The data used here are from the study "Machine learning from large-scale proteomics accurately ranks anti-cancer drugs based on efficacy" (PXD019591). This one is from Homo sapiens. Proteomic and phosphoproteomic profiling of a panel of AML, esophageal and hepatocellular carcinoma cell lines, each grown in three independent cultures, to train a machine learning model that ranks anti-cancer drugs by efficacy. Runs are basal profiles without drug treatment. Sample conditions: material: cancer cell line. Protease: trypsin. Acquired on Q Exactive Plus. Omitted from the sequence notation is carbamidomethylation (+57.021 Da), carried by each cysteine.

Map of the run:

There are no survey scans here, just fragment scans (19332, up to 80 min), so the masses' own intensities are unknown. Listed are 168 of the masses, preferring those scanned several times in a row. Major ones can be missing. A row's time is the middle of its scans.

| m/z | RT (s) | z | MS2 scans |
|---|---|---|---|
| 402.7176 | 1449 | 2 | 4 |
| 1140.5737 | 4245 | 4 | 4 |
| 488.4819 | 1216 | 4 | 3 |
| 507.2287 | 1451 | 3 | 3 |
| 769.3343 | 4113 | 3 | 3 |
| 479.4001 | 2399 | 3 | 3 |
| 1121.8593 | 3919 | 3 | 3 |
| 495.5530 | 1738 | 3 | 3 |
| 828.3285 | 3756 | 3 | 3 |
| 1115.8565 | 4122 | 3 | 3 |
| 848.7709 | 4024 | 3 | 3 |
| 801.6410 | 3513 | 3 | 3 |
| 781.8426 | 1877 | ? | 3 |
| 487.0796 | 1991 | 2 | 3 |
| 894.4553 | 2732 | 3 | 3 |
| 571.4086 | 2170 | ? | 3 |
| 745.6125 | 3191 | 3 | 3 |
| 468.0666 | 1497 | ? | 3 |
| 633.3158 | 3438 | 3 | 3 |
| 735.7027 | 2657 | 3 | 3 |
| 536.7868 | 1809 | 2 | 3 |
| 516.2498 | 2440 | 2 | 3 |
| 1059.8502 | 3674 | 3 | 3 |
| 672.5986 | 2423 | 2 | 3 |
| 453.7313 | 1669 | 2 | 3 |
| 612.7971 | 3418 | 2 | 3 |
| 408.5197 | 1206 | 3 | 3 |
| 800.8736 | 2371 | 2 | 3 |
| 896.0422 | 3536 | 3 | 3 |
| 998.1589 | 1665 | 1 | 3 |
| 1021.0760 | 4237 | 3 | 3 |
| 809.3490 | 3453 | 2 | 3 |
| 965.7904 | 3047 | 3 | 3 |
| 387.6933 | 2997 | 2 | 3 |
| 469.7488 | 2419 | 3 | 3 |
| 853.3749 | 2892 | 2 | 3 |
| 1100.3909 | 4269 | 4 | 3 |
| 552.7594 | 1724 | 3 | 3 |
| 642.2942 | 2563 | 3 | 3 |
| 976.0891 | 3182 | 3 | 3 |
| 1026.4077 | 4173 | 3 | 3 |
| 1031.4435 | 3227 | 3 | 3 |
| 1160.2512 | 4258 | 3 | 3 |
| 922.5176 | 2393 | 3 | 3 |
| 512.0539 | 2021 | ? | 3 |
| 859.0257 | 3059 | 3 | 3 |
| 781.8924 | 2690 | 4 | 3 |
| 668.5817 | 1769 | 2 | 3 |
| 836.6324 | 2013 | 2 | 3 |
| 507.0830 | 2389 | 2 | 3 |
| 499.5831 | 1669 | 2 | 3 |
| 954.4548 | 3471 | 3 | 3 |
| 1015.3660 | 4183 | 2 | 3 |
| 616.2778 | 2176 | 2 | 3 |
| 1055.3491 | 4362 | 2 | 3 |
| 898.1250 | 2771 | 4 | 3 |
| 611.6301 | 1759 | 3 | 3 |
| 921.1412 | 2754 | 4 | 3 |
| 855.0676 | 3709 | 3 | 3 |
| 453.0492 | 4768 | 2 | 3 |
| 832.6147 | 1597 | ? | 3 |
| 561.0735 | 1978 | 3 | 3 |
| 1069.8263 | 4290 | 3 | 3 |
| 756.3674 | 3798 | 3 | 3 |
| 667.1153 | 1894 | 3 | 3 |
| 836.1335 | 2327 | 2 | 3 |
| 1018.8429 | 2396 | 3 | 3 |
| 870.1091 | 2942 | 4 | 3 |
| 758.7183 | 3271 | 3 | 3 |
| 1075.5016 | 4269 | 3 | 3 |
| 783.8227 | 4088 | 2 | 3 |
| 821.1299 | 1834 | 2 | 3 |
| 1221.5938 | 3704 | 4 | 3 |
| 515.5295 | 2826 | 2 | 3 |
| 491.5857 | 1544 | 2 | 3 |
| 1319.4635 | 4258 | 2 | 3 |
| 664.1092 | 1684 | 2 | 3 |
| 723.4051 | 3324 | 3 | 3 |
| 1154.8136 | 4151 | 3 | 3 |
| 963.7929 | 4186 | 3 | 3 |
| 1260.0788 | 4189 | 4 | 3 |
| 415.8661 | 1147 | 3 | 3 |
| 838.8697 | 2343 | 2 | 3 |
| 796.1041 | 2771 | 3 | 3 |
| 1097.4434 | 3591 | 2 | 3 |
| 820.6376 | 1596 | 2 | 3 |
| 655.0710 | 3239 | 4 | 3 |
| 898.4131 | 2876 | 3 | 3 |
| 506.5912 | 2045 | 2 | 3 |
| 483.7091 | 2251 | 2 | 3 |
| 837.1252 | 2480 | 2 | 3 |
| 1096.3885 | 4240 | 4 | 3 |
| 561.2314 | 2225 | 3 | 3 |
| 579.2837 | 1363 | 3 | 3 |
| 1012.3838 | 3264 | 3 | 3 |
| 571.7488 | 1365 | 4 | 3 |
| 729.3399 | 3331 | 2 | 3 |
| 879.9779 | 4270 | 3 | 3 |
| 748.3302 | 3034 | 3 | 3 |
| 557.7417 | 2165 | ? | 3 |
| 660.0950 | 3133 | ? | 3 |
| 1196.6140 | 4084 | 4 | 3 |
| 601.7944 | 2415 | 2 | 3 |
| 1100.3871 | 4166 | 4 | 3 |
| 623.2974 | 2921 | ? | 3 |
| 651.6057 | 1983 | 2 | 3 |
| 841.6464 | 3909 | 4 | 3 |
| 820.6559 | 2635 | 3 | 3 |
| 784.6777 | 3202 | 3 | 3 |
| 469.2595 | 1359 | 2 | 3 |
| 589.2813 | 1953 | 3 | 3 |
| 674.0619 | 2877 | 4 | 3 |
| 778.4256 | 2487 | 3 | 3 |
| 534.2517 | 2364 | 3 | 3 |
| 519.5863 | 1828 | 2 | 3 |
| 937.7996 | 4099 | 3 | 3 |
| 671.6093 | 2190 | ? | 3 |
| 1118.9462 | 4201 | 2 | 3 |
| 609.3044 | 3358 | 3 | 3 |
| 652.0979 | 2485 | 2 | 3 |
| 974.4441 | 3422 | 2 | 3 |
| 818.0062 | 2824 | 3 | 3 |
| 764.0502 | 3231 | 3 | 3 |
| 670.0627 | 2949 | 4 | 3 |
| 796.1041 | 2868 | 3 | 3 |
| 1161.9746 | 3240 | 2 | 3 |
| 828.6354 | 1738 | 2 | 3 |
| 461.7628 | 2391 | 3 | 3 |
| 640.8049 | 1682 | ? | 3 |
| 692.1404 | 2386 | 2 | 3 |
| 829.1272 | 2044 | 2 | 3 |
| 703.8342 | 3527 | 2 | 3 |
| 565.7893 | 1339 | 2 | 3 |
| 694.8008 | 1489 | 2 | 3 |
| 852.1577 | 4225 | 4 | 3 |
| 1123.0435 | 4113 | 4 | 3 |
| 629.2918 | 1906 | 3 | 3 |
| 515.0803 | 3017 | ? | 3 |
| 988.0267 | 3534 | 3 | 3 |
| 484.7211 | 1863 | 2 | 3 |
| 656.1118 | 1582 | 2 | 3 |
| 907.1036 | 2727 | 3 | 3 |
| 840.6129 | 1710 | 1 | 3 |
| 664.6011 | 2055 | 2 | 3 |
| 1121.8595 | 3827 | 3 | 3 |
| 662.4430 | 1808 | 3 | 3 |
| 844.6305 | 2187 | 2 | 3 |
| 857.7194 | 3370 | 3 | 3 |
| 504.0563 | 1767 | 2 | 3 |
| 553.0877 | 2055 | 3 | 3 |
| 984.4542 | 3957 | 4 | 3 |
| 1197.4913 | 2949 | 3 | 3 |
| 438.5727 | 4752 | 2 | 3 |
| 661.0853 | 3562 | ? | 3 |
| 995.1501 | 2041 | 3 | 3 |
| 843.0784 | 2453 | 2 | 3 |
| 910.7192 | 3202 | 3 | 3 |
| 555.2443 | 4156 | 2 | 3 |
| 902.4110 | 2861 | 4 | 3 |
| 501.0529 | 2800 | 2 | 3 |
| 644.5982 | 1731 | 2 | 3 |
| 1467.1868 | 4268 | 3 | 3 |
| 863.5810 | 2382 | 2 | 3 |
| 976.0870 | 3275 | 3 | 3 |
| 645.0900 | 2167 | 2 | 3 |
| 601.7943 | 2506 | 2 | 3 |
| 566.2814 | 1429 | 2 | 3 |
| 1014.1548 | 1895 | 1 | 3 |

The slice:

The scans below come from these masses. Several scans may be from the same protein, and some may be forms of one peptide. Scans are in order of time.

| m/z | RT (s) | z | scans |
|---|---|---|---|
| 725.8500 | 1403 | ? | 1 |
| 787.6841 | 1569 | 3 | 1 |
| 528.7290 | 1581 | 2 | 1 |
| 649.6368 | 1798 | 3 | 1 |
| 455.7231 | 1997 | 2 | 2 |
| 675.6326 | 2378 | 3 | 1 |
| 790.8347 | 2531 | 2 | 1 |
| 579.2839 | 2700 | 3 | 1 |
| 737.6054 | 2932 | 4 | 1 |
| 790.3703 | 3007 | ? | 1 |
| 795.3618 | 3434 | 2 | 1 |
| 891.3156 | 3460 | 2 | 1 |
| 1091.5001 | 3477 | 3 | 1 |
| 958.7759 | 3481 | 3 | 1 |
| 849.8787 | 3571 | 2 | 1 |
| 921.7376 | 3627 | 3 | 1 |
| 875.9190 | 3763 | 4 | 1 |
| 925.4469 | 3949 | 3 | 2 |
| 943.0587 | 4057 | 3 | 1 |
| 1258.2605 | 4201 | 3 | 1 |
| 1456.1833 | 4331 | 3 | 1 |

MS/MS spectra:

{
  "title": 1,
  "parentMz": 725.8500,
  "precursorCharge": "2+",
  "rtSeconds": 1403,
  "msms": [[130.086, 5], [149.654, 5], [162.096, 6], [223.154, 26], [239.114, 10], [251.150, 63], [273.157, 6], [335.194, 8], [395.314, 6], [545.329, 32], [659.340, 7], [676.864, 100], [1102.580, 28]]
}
Assigned peaks:
335.194 y3
545.329 y5
251.150 b2
130.086 y1-NH3
1102.580 y11-H3PO4
223.154 a2
676.864 p-H3PO4++
Peptide: HLSESS(ph)GKPLSTK, speculative; else HLSES(ph)SGKPLSTK, speculative; else HLS(ph)ESSGKPLSTK, speculative
Too few site-determining ions to place the modification firmly.
Protein: Mitotic interactor and substrate of PLK1 (MISP, Q8IVT2)

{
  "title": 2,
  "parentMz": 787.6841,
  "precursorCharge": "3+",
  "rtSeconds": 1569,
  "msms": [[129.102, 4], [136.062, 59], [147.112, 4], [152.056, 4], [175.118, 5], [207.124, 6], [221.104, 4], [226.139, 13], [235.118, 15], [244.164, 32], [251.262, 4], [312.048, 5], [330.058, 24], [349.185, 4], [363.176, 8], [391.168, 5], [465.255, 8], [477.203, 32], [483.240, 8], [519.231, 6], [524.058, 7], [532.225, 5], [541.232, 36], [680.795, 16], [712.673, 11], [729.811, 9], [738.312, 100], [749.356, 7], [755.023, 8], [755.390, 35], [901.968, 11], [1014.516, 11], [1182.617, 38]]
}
Assigned peaks:
147.112 y1
244.164 y2
1014.516 y11
363.176 b4
129.102 y1-H2O
519.231 b6-H3PO4
541.232 b11-H3PO4++
755.023 p-H3PO4+++
Peptide: GAPHSS(ph)PARGT(ph)PAGTTPGASQAPK, tentative; else GAPHS(ph)SPARGT(ph)PAGTTPGASQAPK, speculative; else GAPHS(ph)S(ph)PARGTPAGTTPGASQAPK, speculative
Too few site-determining ions to place the modification firmly.
Protein: Mitotic interactor and substrate of PLK1 (MISP, Q8IVT2)

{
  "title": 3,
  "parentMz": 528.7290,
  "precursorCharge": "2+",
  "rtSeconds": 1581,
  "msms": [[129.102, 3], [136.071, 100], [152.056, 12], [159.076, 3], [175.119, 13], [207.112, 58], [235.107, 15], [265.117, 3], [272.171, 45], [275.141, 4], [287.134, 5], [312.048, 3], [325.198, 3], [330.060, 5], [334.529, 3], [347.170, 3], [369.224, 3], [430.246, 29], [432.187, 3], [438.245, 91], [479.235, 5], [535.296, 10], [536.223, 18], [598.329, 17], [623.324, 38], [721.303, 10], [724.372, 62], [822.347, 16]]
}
Assigned peaks:
175.119 y1
272.171 y2
536.223 y4
721.303 y6
822.347 y7
235.107 b2
438.245 y4-H3PO4
623.324 y6-H3PO4
724.372 y7-H3PO4
207.112 a2
159.076 internal-TG
265.117 internal-YT
287.134 internal-TGQ
Peptide: AYTGQPS(ph)PR, firm
Protein: Mitotic interactor and substrate of PLK1 (MISP, Q8IVT2)

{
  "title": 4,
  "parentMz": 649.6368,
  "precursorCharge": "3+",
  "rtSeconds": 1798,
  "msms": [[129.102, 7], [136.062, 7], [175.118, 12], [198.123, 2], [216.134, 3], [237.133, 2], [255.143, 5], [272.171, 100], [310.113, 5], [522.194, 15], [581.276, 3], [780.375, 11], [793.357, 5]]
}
Assigned peaks:
175.118 y1
272.171 y2
581.276 y5
793.357 y7
216.134 b2
255.143 y2-NH3
198.123 b2-H2O
310.113 internal-DHG
522.194 internal-PDHGD
Peptide: KSSTVATLQGT(ph)PDHGDPR, tentative; else KSS(ph)TVATLQGTPDHGDPR, speculative; else KS(ph)STVATLQGTPDHGDPR, speculative; else KSST(ph)VATLQGTPDHGDPR, speculative
Too few site-determining ions to place the modification firmly.
Protein: Mitotic interactor and substrate of PLK1 (MISP, Q8IVT2), if the peptide is right

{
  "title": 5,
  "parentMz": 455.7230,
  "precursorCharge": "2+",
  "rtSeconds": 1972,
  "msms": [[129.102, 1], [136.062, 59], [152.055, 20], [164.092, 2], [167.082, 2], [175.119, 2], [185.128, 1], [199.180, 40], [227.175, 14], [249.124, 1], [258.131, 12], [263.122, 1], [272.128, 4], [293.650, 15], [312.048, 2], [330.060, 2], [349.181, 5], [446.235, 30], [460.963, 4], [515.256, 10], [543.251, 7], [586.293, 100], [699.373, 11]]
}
Assigned peaks:
175.119 y1
349.181 y3
446.235 y4
227.175 b2
515.256 y5-H3PO4
258.131 y5-H3PO4++
586.293 y6-H3PO4
293.650 y6-H3PO4++
699.373 y7-H3PO4
199.180 a2
185.128 internal-LA
Peptide: LLAS(ph)PSSR, firm
Protein: Condensin complex subunit 2 (NCAPH, Q15003)

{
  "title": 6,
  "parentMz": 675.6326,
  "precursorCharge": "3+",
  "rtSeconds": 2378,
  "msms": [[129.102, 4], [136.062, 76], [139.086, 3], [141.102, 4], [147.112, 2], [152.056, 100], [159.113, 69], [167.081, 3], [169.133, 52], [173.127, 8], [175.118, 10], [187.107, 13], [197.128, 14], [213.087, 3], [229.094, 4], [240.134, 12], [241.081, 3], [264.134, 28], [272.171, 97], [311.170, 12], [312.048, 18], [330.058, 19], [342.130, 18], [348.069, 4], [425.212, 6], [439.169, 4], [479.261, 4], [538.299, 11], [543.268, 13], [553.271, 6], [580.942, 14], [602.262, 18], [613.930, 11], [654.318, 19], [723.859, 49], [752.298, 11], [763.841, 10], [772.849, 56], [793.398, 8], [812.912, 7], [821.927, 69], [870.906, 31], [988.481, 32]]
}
Assigned peaks:
175.118 y1
272.171 y2
439.169 y3
752.298 y6
187.107 b2
654.318 y6-H3PO4
602.262 y10-H3PO4++
772.849 y13-H3PO4++
870.906 y15-H3PO4++
479.261 b5-H2O
159.113 a2
311.170 internal-PVN
425.212 internal-PVNN
538.299 internal-PVNNL
Peptide: SVPVNNLPERS(ph)PTDS(ph)PR, good
Protein: Centromere protein F (CENPF, P49454)

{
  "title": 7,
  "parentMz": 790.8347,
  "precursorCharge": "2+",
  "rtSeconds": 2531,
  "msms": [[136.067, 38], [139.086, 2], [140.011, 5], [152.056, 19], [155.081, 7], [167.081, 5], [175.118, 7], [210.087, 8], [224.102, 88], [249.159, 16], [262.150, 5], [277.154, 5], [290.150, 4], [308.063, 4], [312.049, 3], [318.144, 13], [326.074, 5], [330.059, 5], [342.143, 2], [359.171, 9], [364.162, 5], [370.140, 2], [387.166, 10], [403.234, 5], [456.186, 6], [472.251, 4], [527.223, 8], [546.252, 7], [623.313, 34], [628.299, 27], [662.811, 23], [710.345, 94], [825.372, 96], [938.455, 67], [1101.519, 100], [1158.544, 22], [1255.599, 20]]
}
Assigned peaks:
175.118 y1
262.150 y2
623.313 y5
710.345 y6
825.372 y7
938.455 y8
1101.519 y9
1158.544 y10
1255.599 y11
628.299 y11++
326.074 b3
662.811 y12-H3PO4++
308.063 b3-H2O
155.081 internal-PG
249.159 internal-YI-CO
277.154 internal-YI
318.144 internal-PGY
546.252 internal-PGYID
Peptide: ASS(ph)PGYIDSPTYSR, firm
Protein: Actin-binding LIM protein 3 (ABLIM3, O94929)

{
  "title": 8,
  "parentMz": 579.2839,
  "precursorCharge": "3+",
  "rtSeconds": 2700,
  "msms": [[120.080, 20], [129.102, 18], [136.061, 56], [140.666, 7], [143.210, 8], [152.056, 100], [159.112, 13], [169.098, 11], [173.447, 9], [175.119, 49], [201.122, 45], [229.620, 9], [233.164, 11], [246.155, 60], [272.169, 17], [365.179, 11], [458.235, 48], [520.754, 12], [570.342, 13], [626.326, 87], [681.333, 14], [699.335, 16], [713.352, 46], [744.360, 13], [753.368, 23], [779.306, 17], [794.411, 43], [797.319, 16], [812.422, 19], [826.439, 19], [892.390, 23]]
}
Assigned peaks:
175.119 y1
246.155 y2
458.235 y4
229.620 y4++
626.326 y6
713.352 y7
826.439 y8
797.319 b7
699.335 b7-H3PO4
779.306 b7-H2O
812.422 b8-H3PO4
892.390 b8-H2O
169.098 internal-PA
201.122 internal-LS
Peptide: RALSS(ph)DSILSPAPDAR, tentative; else RALS(ph)SDSILSPAPDAR, tentative
Too few site-determining ions to place the modification firmly.
Protein: Mitotic interactor and substrate of PLK1 (MISP, Q8IVT2)

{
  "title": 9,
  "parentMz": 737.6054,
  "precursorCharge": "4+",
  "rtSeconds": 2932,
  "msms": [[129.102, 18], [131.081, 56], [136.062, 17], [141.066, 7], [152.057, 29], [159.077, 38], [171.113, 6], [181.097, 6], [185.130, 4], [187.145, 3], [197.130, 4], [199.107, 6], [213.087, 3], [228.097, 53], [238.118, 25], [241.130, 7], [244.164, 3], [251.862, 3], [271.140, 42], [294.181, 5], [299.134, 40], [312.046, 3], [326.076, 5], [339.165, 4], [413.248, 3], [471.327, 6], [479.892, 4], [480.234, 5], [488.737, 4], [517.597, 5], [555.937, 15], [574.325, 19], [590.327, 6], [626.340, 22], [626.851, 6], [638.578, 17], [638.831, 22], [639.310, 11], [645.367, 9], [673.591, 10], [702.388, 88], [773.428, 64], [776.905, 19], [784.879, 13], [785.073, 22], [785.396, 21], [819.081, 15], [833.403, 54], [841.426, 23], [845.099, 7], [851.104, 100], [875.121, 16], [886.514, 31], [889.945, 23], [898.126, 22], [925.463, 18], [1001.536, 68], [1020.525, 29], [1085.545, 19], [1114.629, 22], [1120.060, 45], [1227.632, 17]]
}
Assigned peaks:
244.164 y2
574.325 y5
645.367 y6
702.388 y7
773.428 y8
886.514 y9
1001.536 y10
1114.629 y11
626.340 y12++
776.905 y15++
841.426 y16++
1020.525 y19++
785.073 y22+++
1227.632 y23++
851.104 y24+++
159.077 b2
326.076 b3
129.102 y1-H2O
141.066 b2-H2O
228.097 b3-H3PO4
299.134 b4-H3PO4
131.081 a2
171.113 internal-PT-CO
181.097 internal-PT-H2O
185.130 internal-LA
199.107 internal-PT
Peptide: SAS(ph)APTLAETEKETAEHLDLAGASSRPK, good
Protein: a variant or close relative of Liprin-beta-1 (PPFIBP1, Q86W92)

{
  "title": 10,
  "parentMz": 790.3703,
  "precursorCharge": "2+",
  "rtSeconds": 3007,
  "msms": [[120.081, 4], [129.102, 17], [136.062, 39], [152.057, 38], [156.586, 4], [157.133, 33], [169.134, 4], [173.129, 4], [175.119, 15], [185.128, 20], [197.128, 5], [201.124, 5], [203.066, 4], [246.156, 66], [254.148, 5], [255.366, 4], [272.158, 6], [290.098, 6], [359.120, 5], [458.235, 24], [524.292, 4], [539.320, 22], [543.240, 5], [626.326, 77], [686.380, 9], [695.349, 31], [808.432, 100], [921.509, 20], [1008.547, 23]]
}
Assigned peaks:
175.119 y1
246.156 y2
458.235 y4
626.326 y6
185.128 b2
272.158 b3
695.349 y7-H3PO4
808.432 y8-H3PO4
921.509 y9-H3PO4
1008.547 y10-H3PO4
254.148 b3-H2O
543.240 b6-H2O
157.133 a2
173.129 internal-LS-CO
201.124 internal-LS
203.066 internal-SD
290.098 internal-SSD
Peptide: ALSSDSILS(ph)PAPDAR, firm
Protein: Mitotic interactor and substrate of PLK1 (MISP, Q8IVT2)

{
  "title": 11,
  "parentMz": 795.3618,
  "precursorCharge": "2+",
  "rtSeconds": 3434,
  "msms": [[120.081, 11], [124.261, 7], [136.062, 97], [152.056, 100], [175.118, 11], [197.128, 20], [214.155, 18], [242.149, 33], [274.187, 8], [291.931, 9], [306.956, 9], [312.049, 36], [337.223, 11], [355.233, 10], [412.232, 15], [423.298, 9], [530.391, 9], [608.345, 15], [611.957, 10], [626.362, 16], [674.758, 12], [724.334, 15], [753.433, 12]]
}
Assigned peaks:
175.118 y1
274.187 y2
724.334 y6
242.149 b2
355.233 b3
626.362 y6-H3PO4
337.223 b3-H2O
214.155 a2
Peptide: QILIACS(ph)PVSS(ph)VR, tentative; else QILIACS(ph)PVS(ph)SVR, speculative
Too few site-determining ions to place the modification firmly.
Protein: Deoxynucleotidyltransferase terminal-interacting protein 2 (DNTTIP2, Q5QJE6)

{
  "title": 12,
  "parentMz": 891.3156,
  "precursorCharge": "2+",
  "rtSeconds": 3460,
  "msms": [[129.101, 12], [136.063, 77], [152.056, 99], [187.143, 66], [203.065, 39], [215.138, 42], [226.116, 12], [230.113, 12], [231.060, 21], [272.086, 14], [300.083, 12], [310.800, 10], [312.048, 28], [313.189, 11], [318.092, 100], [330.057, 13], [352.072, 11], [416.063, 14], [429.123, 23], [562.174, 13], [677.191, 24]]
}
Assigned peaks: nothing assigned
Peptide: unknown

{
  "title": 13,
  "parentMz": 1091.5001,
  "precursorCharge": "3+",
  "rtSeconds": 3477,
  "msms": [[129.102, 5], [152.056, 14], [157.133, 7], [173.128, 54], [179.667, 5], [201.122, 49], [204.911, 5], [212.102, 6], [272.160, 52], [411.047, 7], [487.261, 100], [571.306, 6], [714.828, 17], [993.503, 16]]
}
Assigned peaks:
487.261 y5
714.828 y14++
201.122 b2
272.160 b3
173.128 a2
212.102 internal-PGG
Peptide: TVAISDAAQLPHDYCTTPGGT(ph)LFSTTPGGTR, speculative; else SLAESELRSAPYEFPEES(ph)PIEQLEERR isolated at M+1, speculative
Protein: Eukaryotic translation initiation factor 4E-binding protein 2 (EIF4EBP2, Q13542), if the peptide is right

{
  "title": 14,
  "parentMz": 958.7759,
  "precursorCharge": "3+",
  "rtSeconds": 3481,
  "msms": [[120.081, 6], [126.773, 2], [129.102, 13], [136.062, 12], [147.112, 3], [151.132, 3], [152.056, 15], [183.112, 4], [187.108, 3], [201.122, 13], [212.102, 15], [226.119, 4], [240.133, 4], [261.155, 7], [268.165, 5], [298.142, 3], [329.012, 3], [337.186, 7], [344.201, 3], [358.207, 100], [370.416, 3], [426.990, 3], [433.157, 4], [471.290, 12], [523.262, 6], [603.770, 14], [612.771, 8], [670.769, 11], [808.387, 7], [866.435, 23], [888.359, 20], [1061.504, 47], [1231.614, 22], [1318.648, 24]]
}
Assigned peaks:
147.112 y1
261.155 y2
358.207 y3
471.290 y4
1061.504 y10
1231.614 y12
1318.648 y13
129.102 y1-H2O
298.142 b3-H2O
670.769 b12-H2O++
201.122 a2
187.108 internal-VS
212.102 internal-PN
268.165 internal-PGL
433.157 internal-TSED
Peptide: EVSSRPST(ph)PGLS(ph)VVSGISATSEDIPNK, speculative; else EVS(ph)SRPST(ph)PGLSVVSGISATSEDIPNK, speculative; else EVS(ph)SRPSTPGLS(ph)VVSGISATSEDIPNK, speculative; else EVSS(ph)RPST(ph)PGLSVVSGISATSEDIPNK, speculative
Too few site-determining ions to place the modification firmly.
Protein: GTPase-activating protein and VPS9 domain-containing protein 1 (GAPVD1, Q14C86), if the peptide is right

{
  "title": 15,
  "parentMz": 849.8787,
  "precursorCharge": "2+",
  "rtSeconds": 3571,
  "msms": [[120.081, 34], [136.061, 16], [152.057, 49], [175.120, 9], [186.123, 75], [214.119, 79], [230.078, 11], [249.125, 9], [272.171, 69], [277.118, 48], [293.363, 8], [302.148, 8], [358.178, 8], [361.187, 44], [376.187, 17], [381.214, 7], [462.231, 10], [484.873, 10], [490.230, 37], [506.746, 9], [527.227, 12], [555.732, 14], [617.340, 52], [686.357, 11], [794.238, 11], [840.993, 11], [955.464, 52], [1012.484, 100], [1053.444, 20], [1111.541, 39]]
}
Assigned peaks:
175.120 y1
272.171 y2
617.340 y5
1053.444 y9
527.227 y9++
555.732 y10++
214.119 b2
361.187 b3
490.230 b4
686.357 y6-H3PO4
955.464 y9-H3PO4
1012.484 y10-H3PO4
506.746 y10-H3PO4++
1111.541 y11-H3PO4
186.123 a2
249.125 internal-TF
277.118 internal-FE
358.178 internal-VFE-H2O
376.187 internal-VFE
120.081 immonium F
Peptide: NVFEVGPGDS(ph)PTFPR, firm
Protein: Mitogen-activated protein kinase kinase kinase 11 (MAP3K11, Q16584)

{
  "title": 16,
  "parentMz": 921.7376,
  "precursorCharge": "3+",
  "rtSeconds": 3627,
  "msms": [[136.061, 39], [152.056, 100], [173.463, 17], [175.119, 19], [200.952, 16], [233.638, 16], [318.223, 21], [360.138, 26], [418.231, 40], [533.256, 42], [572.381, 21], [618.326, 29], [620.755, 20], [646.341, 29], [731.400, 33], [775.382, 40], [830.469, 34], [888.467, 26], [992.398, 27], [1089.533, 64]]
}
Assigned peaks:
418.231 y4
533.256 y5
646.341 y6
775.382 y7
888.467 y8
1089.533 y10
Peptide: M(ox)TNNEDSLS(ph)PTSSTLSNLELDAAEK, tentative; else M(ox)TNNEDSLSPTSS(ph)TLSNLELDAAEK, speculative; else M(ox)TNNEDS(ph)LSPTSSTLSNLELDAAEK, speculative; else M(ox)TNNEDSLSPTS(ph)STLSNLELDAAEK, speculative
Too few site-determining ions to place the modification firmly.
Protein: Myocardin-related transcription factor B (MRTFB, Q9ULH7), if the peptide is right

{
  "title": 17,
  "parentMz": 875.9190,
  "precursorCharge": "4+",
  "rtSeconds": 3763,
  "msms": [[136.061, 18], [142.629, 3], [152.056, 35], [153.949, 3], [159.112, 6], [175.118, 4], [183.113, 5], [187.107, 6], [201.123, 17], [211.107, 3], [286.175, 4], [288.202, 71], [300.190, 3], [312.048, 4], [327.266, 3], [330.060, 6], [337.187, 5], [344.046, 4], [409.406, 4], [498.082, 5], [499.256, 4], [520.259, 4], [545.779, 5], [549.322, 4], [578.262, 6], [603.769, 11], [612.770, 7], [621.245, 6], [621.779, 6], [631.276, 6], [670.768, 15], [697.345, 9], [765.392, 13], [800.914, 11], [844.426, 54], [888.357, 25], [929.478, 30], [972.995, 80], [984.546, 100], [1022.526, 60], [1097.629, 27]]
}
Assigned peaks:
175.118 y1
288.202 y2
984.546 y8
1097.629 y9
549.322 y9++
765.392 y13++
800.914 y14++
844.426 y15++
929.478 y17++
972.995 y18++
1022.526 y19++
211.107 b2-H2O
670.768 b12-H2O++
201.123 a2
159.112 internal-SV-CO
187.107 internal-SV
286.175 internal-SVV
300.190 internal-LSV
697.345 internal-PNKIED
Peptide: EVS(ph)SRPST(ph)PGLSVVSGISATSEDIPNKIEDLR, speculative; else EVSSRPS(ph)T(ph)PGLSVVSGISATSEDIPNKIEDLR, speculative; else EVSS(ph)RPST(ph)PGLSVVSGISATSEDIPNKIEDLR, speculative; else EVSSRPST(ph)PGLS(ph)VVSGISATSEDIPNKIEDLR, speculative
Too few site-determining ions to place the modification firmly.
Protein: GTPase-activating protein and VPS9 domain-containing protein 1 (GAPVD1, Q14C86), if the peptide is right

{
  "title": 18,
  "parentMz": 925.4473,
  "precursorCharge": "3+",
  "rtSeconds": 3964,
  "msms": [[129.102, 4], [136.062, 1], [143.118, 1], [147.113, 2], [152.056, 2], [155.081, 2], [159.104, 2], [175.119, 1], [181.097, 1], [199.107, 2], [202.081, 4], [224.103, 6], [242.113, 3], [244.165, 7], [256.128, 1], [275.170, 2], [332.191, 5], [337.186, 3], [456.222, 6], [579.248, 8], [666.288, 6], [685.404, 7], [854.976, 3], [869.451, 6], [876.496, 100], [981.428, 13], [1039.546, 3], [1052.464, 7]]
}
Assigned peaks:
147.113 y1
244.165 y2
579.248 y5
666.288 y6
981.428 y9
1052.464 y10
1039.546 b10
129.102 y1-H2O
143.118 a2
224.103 internal-PGS-H2O
242.113 internal-PGS
456.222 internal-PTWA
Peptide: AVPTWASVQVVDDPGSLASVESPGT(ph)PK, fair; else AVPTWASVQVVDDPGSLASVES(ph)PGTPK, speculative
Too few site-determining ions to place the modification firmly.
Protein: Mitotic interactor and substrate of PLK1 (MISP, Q8IVT2)

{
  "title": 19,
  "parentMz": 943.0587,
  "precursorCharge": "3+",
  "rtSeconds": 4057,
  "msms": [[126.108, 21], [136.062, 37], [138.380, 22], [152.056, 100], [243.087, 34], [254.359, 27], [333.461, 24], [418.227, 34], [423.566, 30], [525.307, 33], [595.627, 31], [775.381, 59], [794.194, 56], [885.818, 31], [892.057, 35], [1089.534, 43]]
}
Assigned peaks:
418.227 y4
775.381 y7
1089.534 y10
Peptide: MTNNEDSLS(ph)PTSS(ph)TLSNLELDAAEK, speculative; else MTNNEDS(ph)LS(ph)PTSSTLSNLELDAAEK, speculative; else MTNNEDSLS(ph)PTS(ph)STLSNLELDAAEK, speculative
Too few site-determining ions to place the modification firmly.
Protein: Myocardin-related transcription factor B (MRTFB, Q9ULH7), if the peptide is right

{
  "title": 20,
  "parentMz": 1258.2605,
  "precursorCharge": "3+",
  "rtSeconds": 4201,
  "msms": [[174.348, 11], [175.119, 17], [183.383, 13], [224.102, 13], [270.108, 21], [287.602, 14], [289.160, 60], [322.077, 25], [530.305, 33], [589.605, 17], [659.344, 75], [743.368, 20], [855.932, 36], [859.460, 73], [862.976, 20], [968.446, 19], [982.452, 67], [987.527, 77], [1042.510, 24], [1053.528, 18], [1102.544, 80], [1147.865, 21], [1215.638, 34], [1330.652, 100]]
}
Assigned peaks:
175.119 y1
289.160 y2
530.305 y4
659.344 y5
859.460 y7
987.527 y8
1102.544 y9
1215.638 y10
1330.652 y11
743.368 b7
855.932 y15-H3PO4++
1053.528 y20-H3PO4++
968.446 b10-NH3
270.108 internal-PGD
322.077 internal-PGS(ph)
Peptide: FPGDQVVNGAGPELSTGPSPGS(ph)PTLDIDQSIEQLNR, fair; else FPGDQVVNGAGPELSTGPS(ph)PGSPTLDIDQSIEQLNR, speculative
Too few site-determining ions to place the modification firmly.
Protein: Tensin-3 (TNS3, Q68CZ2)

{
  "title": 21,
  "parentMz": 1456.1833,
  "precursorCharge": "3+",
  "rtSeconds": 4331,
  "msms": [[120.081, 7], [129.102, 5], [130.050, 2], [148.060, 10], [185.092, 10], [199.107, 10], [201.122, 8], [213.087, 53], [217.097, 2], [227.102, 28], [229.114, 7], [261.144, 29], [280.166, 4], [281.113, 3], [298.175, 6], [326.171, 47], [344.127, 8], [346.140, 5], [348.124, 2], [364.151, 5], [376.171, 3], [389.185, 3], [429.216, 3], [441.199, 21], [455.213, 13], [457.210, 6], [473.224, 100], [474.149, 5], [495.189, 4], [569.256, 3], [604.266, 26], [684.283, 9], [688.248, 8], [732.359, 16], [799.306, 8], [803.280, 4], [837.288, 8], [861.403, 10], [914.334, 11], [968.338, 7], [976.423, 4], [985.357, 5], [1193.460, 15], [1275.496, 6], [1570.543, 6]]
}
Assigned peaks:
148.060 y1
261.144 y2
376.171 y3
473.224 y4
604.266 y5
732.359 y6
861.403 y7
976.423 y8
364.151 b3
495.189 b4
985.357 b8
130.050 y1-H2O
455.213 y4-H2O
1275.496 y11-H3PO4
217.097 b2-H2O
346.140 b3-H2O
837.288 b7-NH3
968.338 b8-NH3
185.092 internal-PD-CO
199.107 internal-PE-CO
213.087 internal-PD
227.102 internal-PE
326.171 internal-DLP
344.127 internal-MPD
348.124 internal-SEM
389.185 internal-EKM
441.199 internal-PEVD
457.210 internal-MPDL
569.256 internal-PEVDGA
120.081 immonium F
Peptide: FSEMMNNMGGDEDVDLPEVDGADDDS(ph)QDS(ph)DDEKMPDLE, good
Protein: Prostaglandin E synthase 3 (PTGES3, Q15185)

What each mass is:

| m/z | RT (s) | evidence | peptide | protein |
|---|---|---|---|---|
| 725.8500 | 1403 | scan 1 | HLSESS(ph)GKPLSTK (site uncertain) | MISP |
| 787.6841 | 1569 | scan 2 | GAPHSS(ph)PARGT(ph)PAGTTPGASQAPK (site uncertain) | MISP |
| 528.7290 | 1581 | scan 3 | AYTGQPS(ph)PR | MISP |
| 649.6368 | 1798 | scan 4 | KSSTVATLQGT(ph)PDHGDPR (only a guess) | MISP, if the peptide is right |
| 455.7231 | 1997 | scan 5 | LLAS(ph)PSSR | NCAPH |
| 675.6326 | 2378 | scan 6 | SVPVNNLPERS(ph)PTDS(ph)PR | CENPF |
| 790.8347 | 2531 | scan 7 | ASS(ph)PGYIDSPTYSR | ABLIM3 |
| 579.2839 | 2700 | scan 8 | RALSS(ph)DSILSPAPDAR (site uncertain) | MISP |
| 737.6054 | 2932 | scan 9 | SAS(ph)APTLAETEKETAEHLDLAGASSRPK | a variant or close relative of PPFIBP1 |
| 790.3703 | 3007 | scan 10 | ALSSDSILS(ph)PAPDAR | MISP |
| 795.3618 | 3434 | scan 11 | QILIACS(ph)PVSS(ph)VR (site uncertain) | DNTTIP2 |
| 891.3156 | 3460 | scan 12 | unassigned | - |
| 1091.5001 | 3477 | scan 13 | TVAISDAAQLPHDYCTTPGGT(ph)LFSTTPGGTR (only a guess) | EIF4EBP2, if the peptide is right |
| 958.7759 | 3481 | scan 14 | EVSSRPST(ph)PGLS(ph)VVSGISATSEDIPNK (only a guess) | GAPVD1, if the peptide is right |
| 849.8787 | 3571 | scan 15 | NVFEVGPGDS(ph)PTFPR | MAP3K11 |
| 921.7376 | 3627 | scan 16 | M(ox)TNNEDSLS(ph)PTSSTLSNLELDAAEK (only a guess) | MRTFB, if the peptide is right |
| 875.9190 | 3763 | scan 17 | EVS(ph)SRPST(ph)PGLSVVSGISATSEDIPNKIEDLR (only a guess) | GAPVD1, if the peptide is right |
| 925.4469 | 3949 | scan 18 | AVPTWASVQVVDDPGSLASVESPGT(ph)PK (site uncertain) | MISP |
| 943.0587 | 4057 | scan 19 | MTNNEDSLS(ph)PTSS(ph)TLSNLELDAAEK (only a guess) | MRTFB, if the peptide is right |
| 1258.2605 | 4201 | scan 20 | FPGDQVVNGAGPELSTGPSPGS(ph)PTLDIDQSIEQLNR (site uncertain) | TNS3 |
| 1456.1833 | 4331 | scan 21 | FSEMMNNMGGDEDVDLPEVDGADDDS(ph)QDS(ph)DDEKMPDLE | PTGES3 |

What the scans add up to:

- Scans 1, 2, 3, 8, 10 and 18: 6 peptides of Mitotic interactor and substrate of PLK1 (MISP, Q8IVT2). These scans cover residues 72-80, 209-232, 263-289, 391-406 and 469-481 of its 679 residues. Scan 4 may belong here too.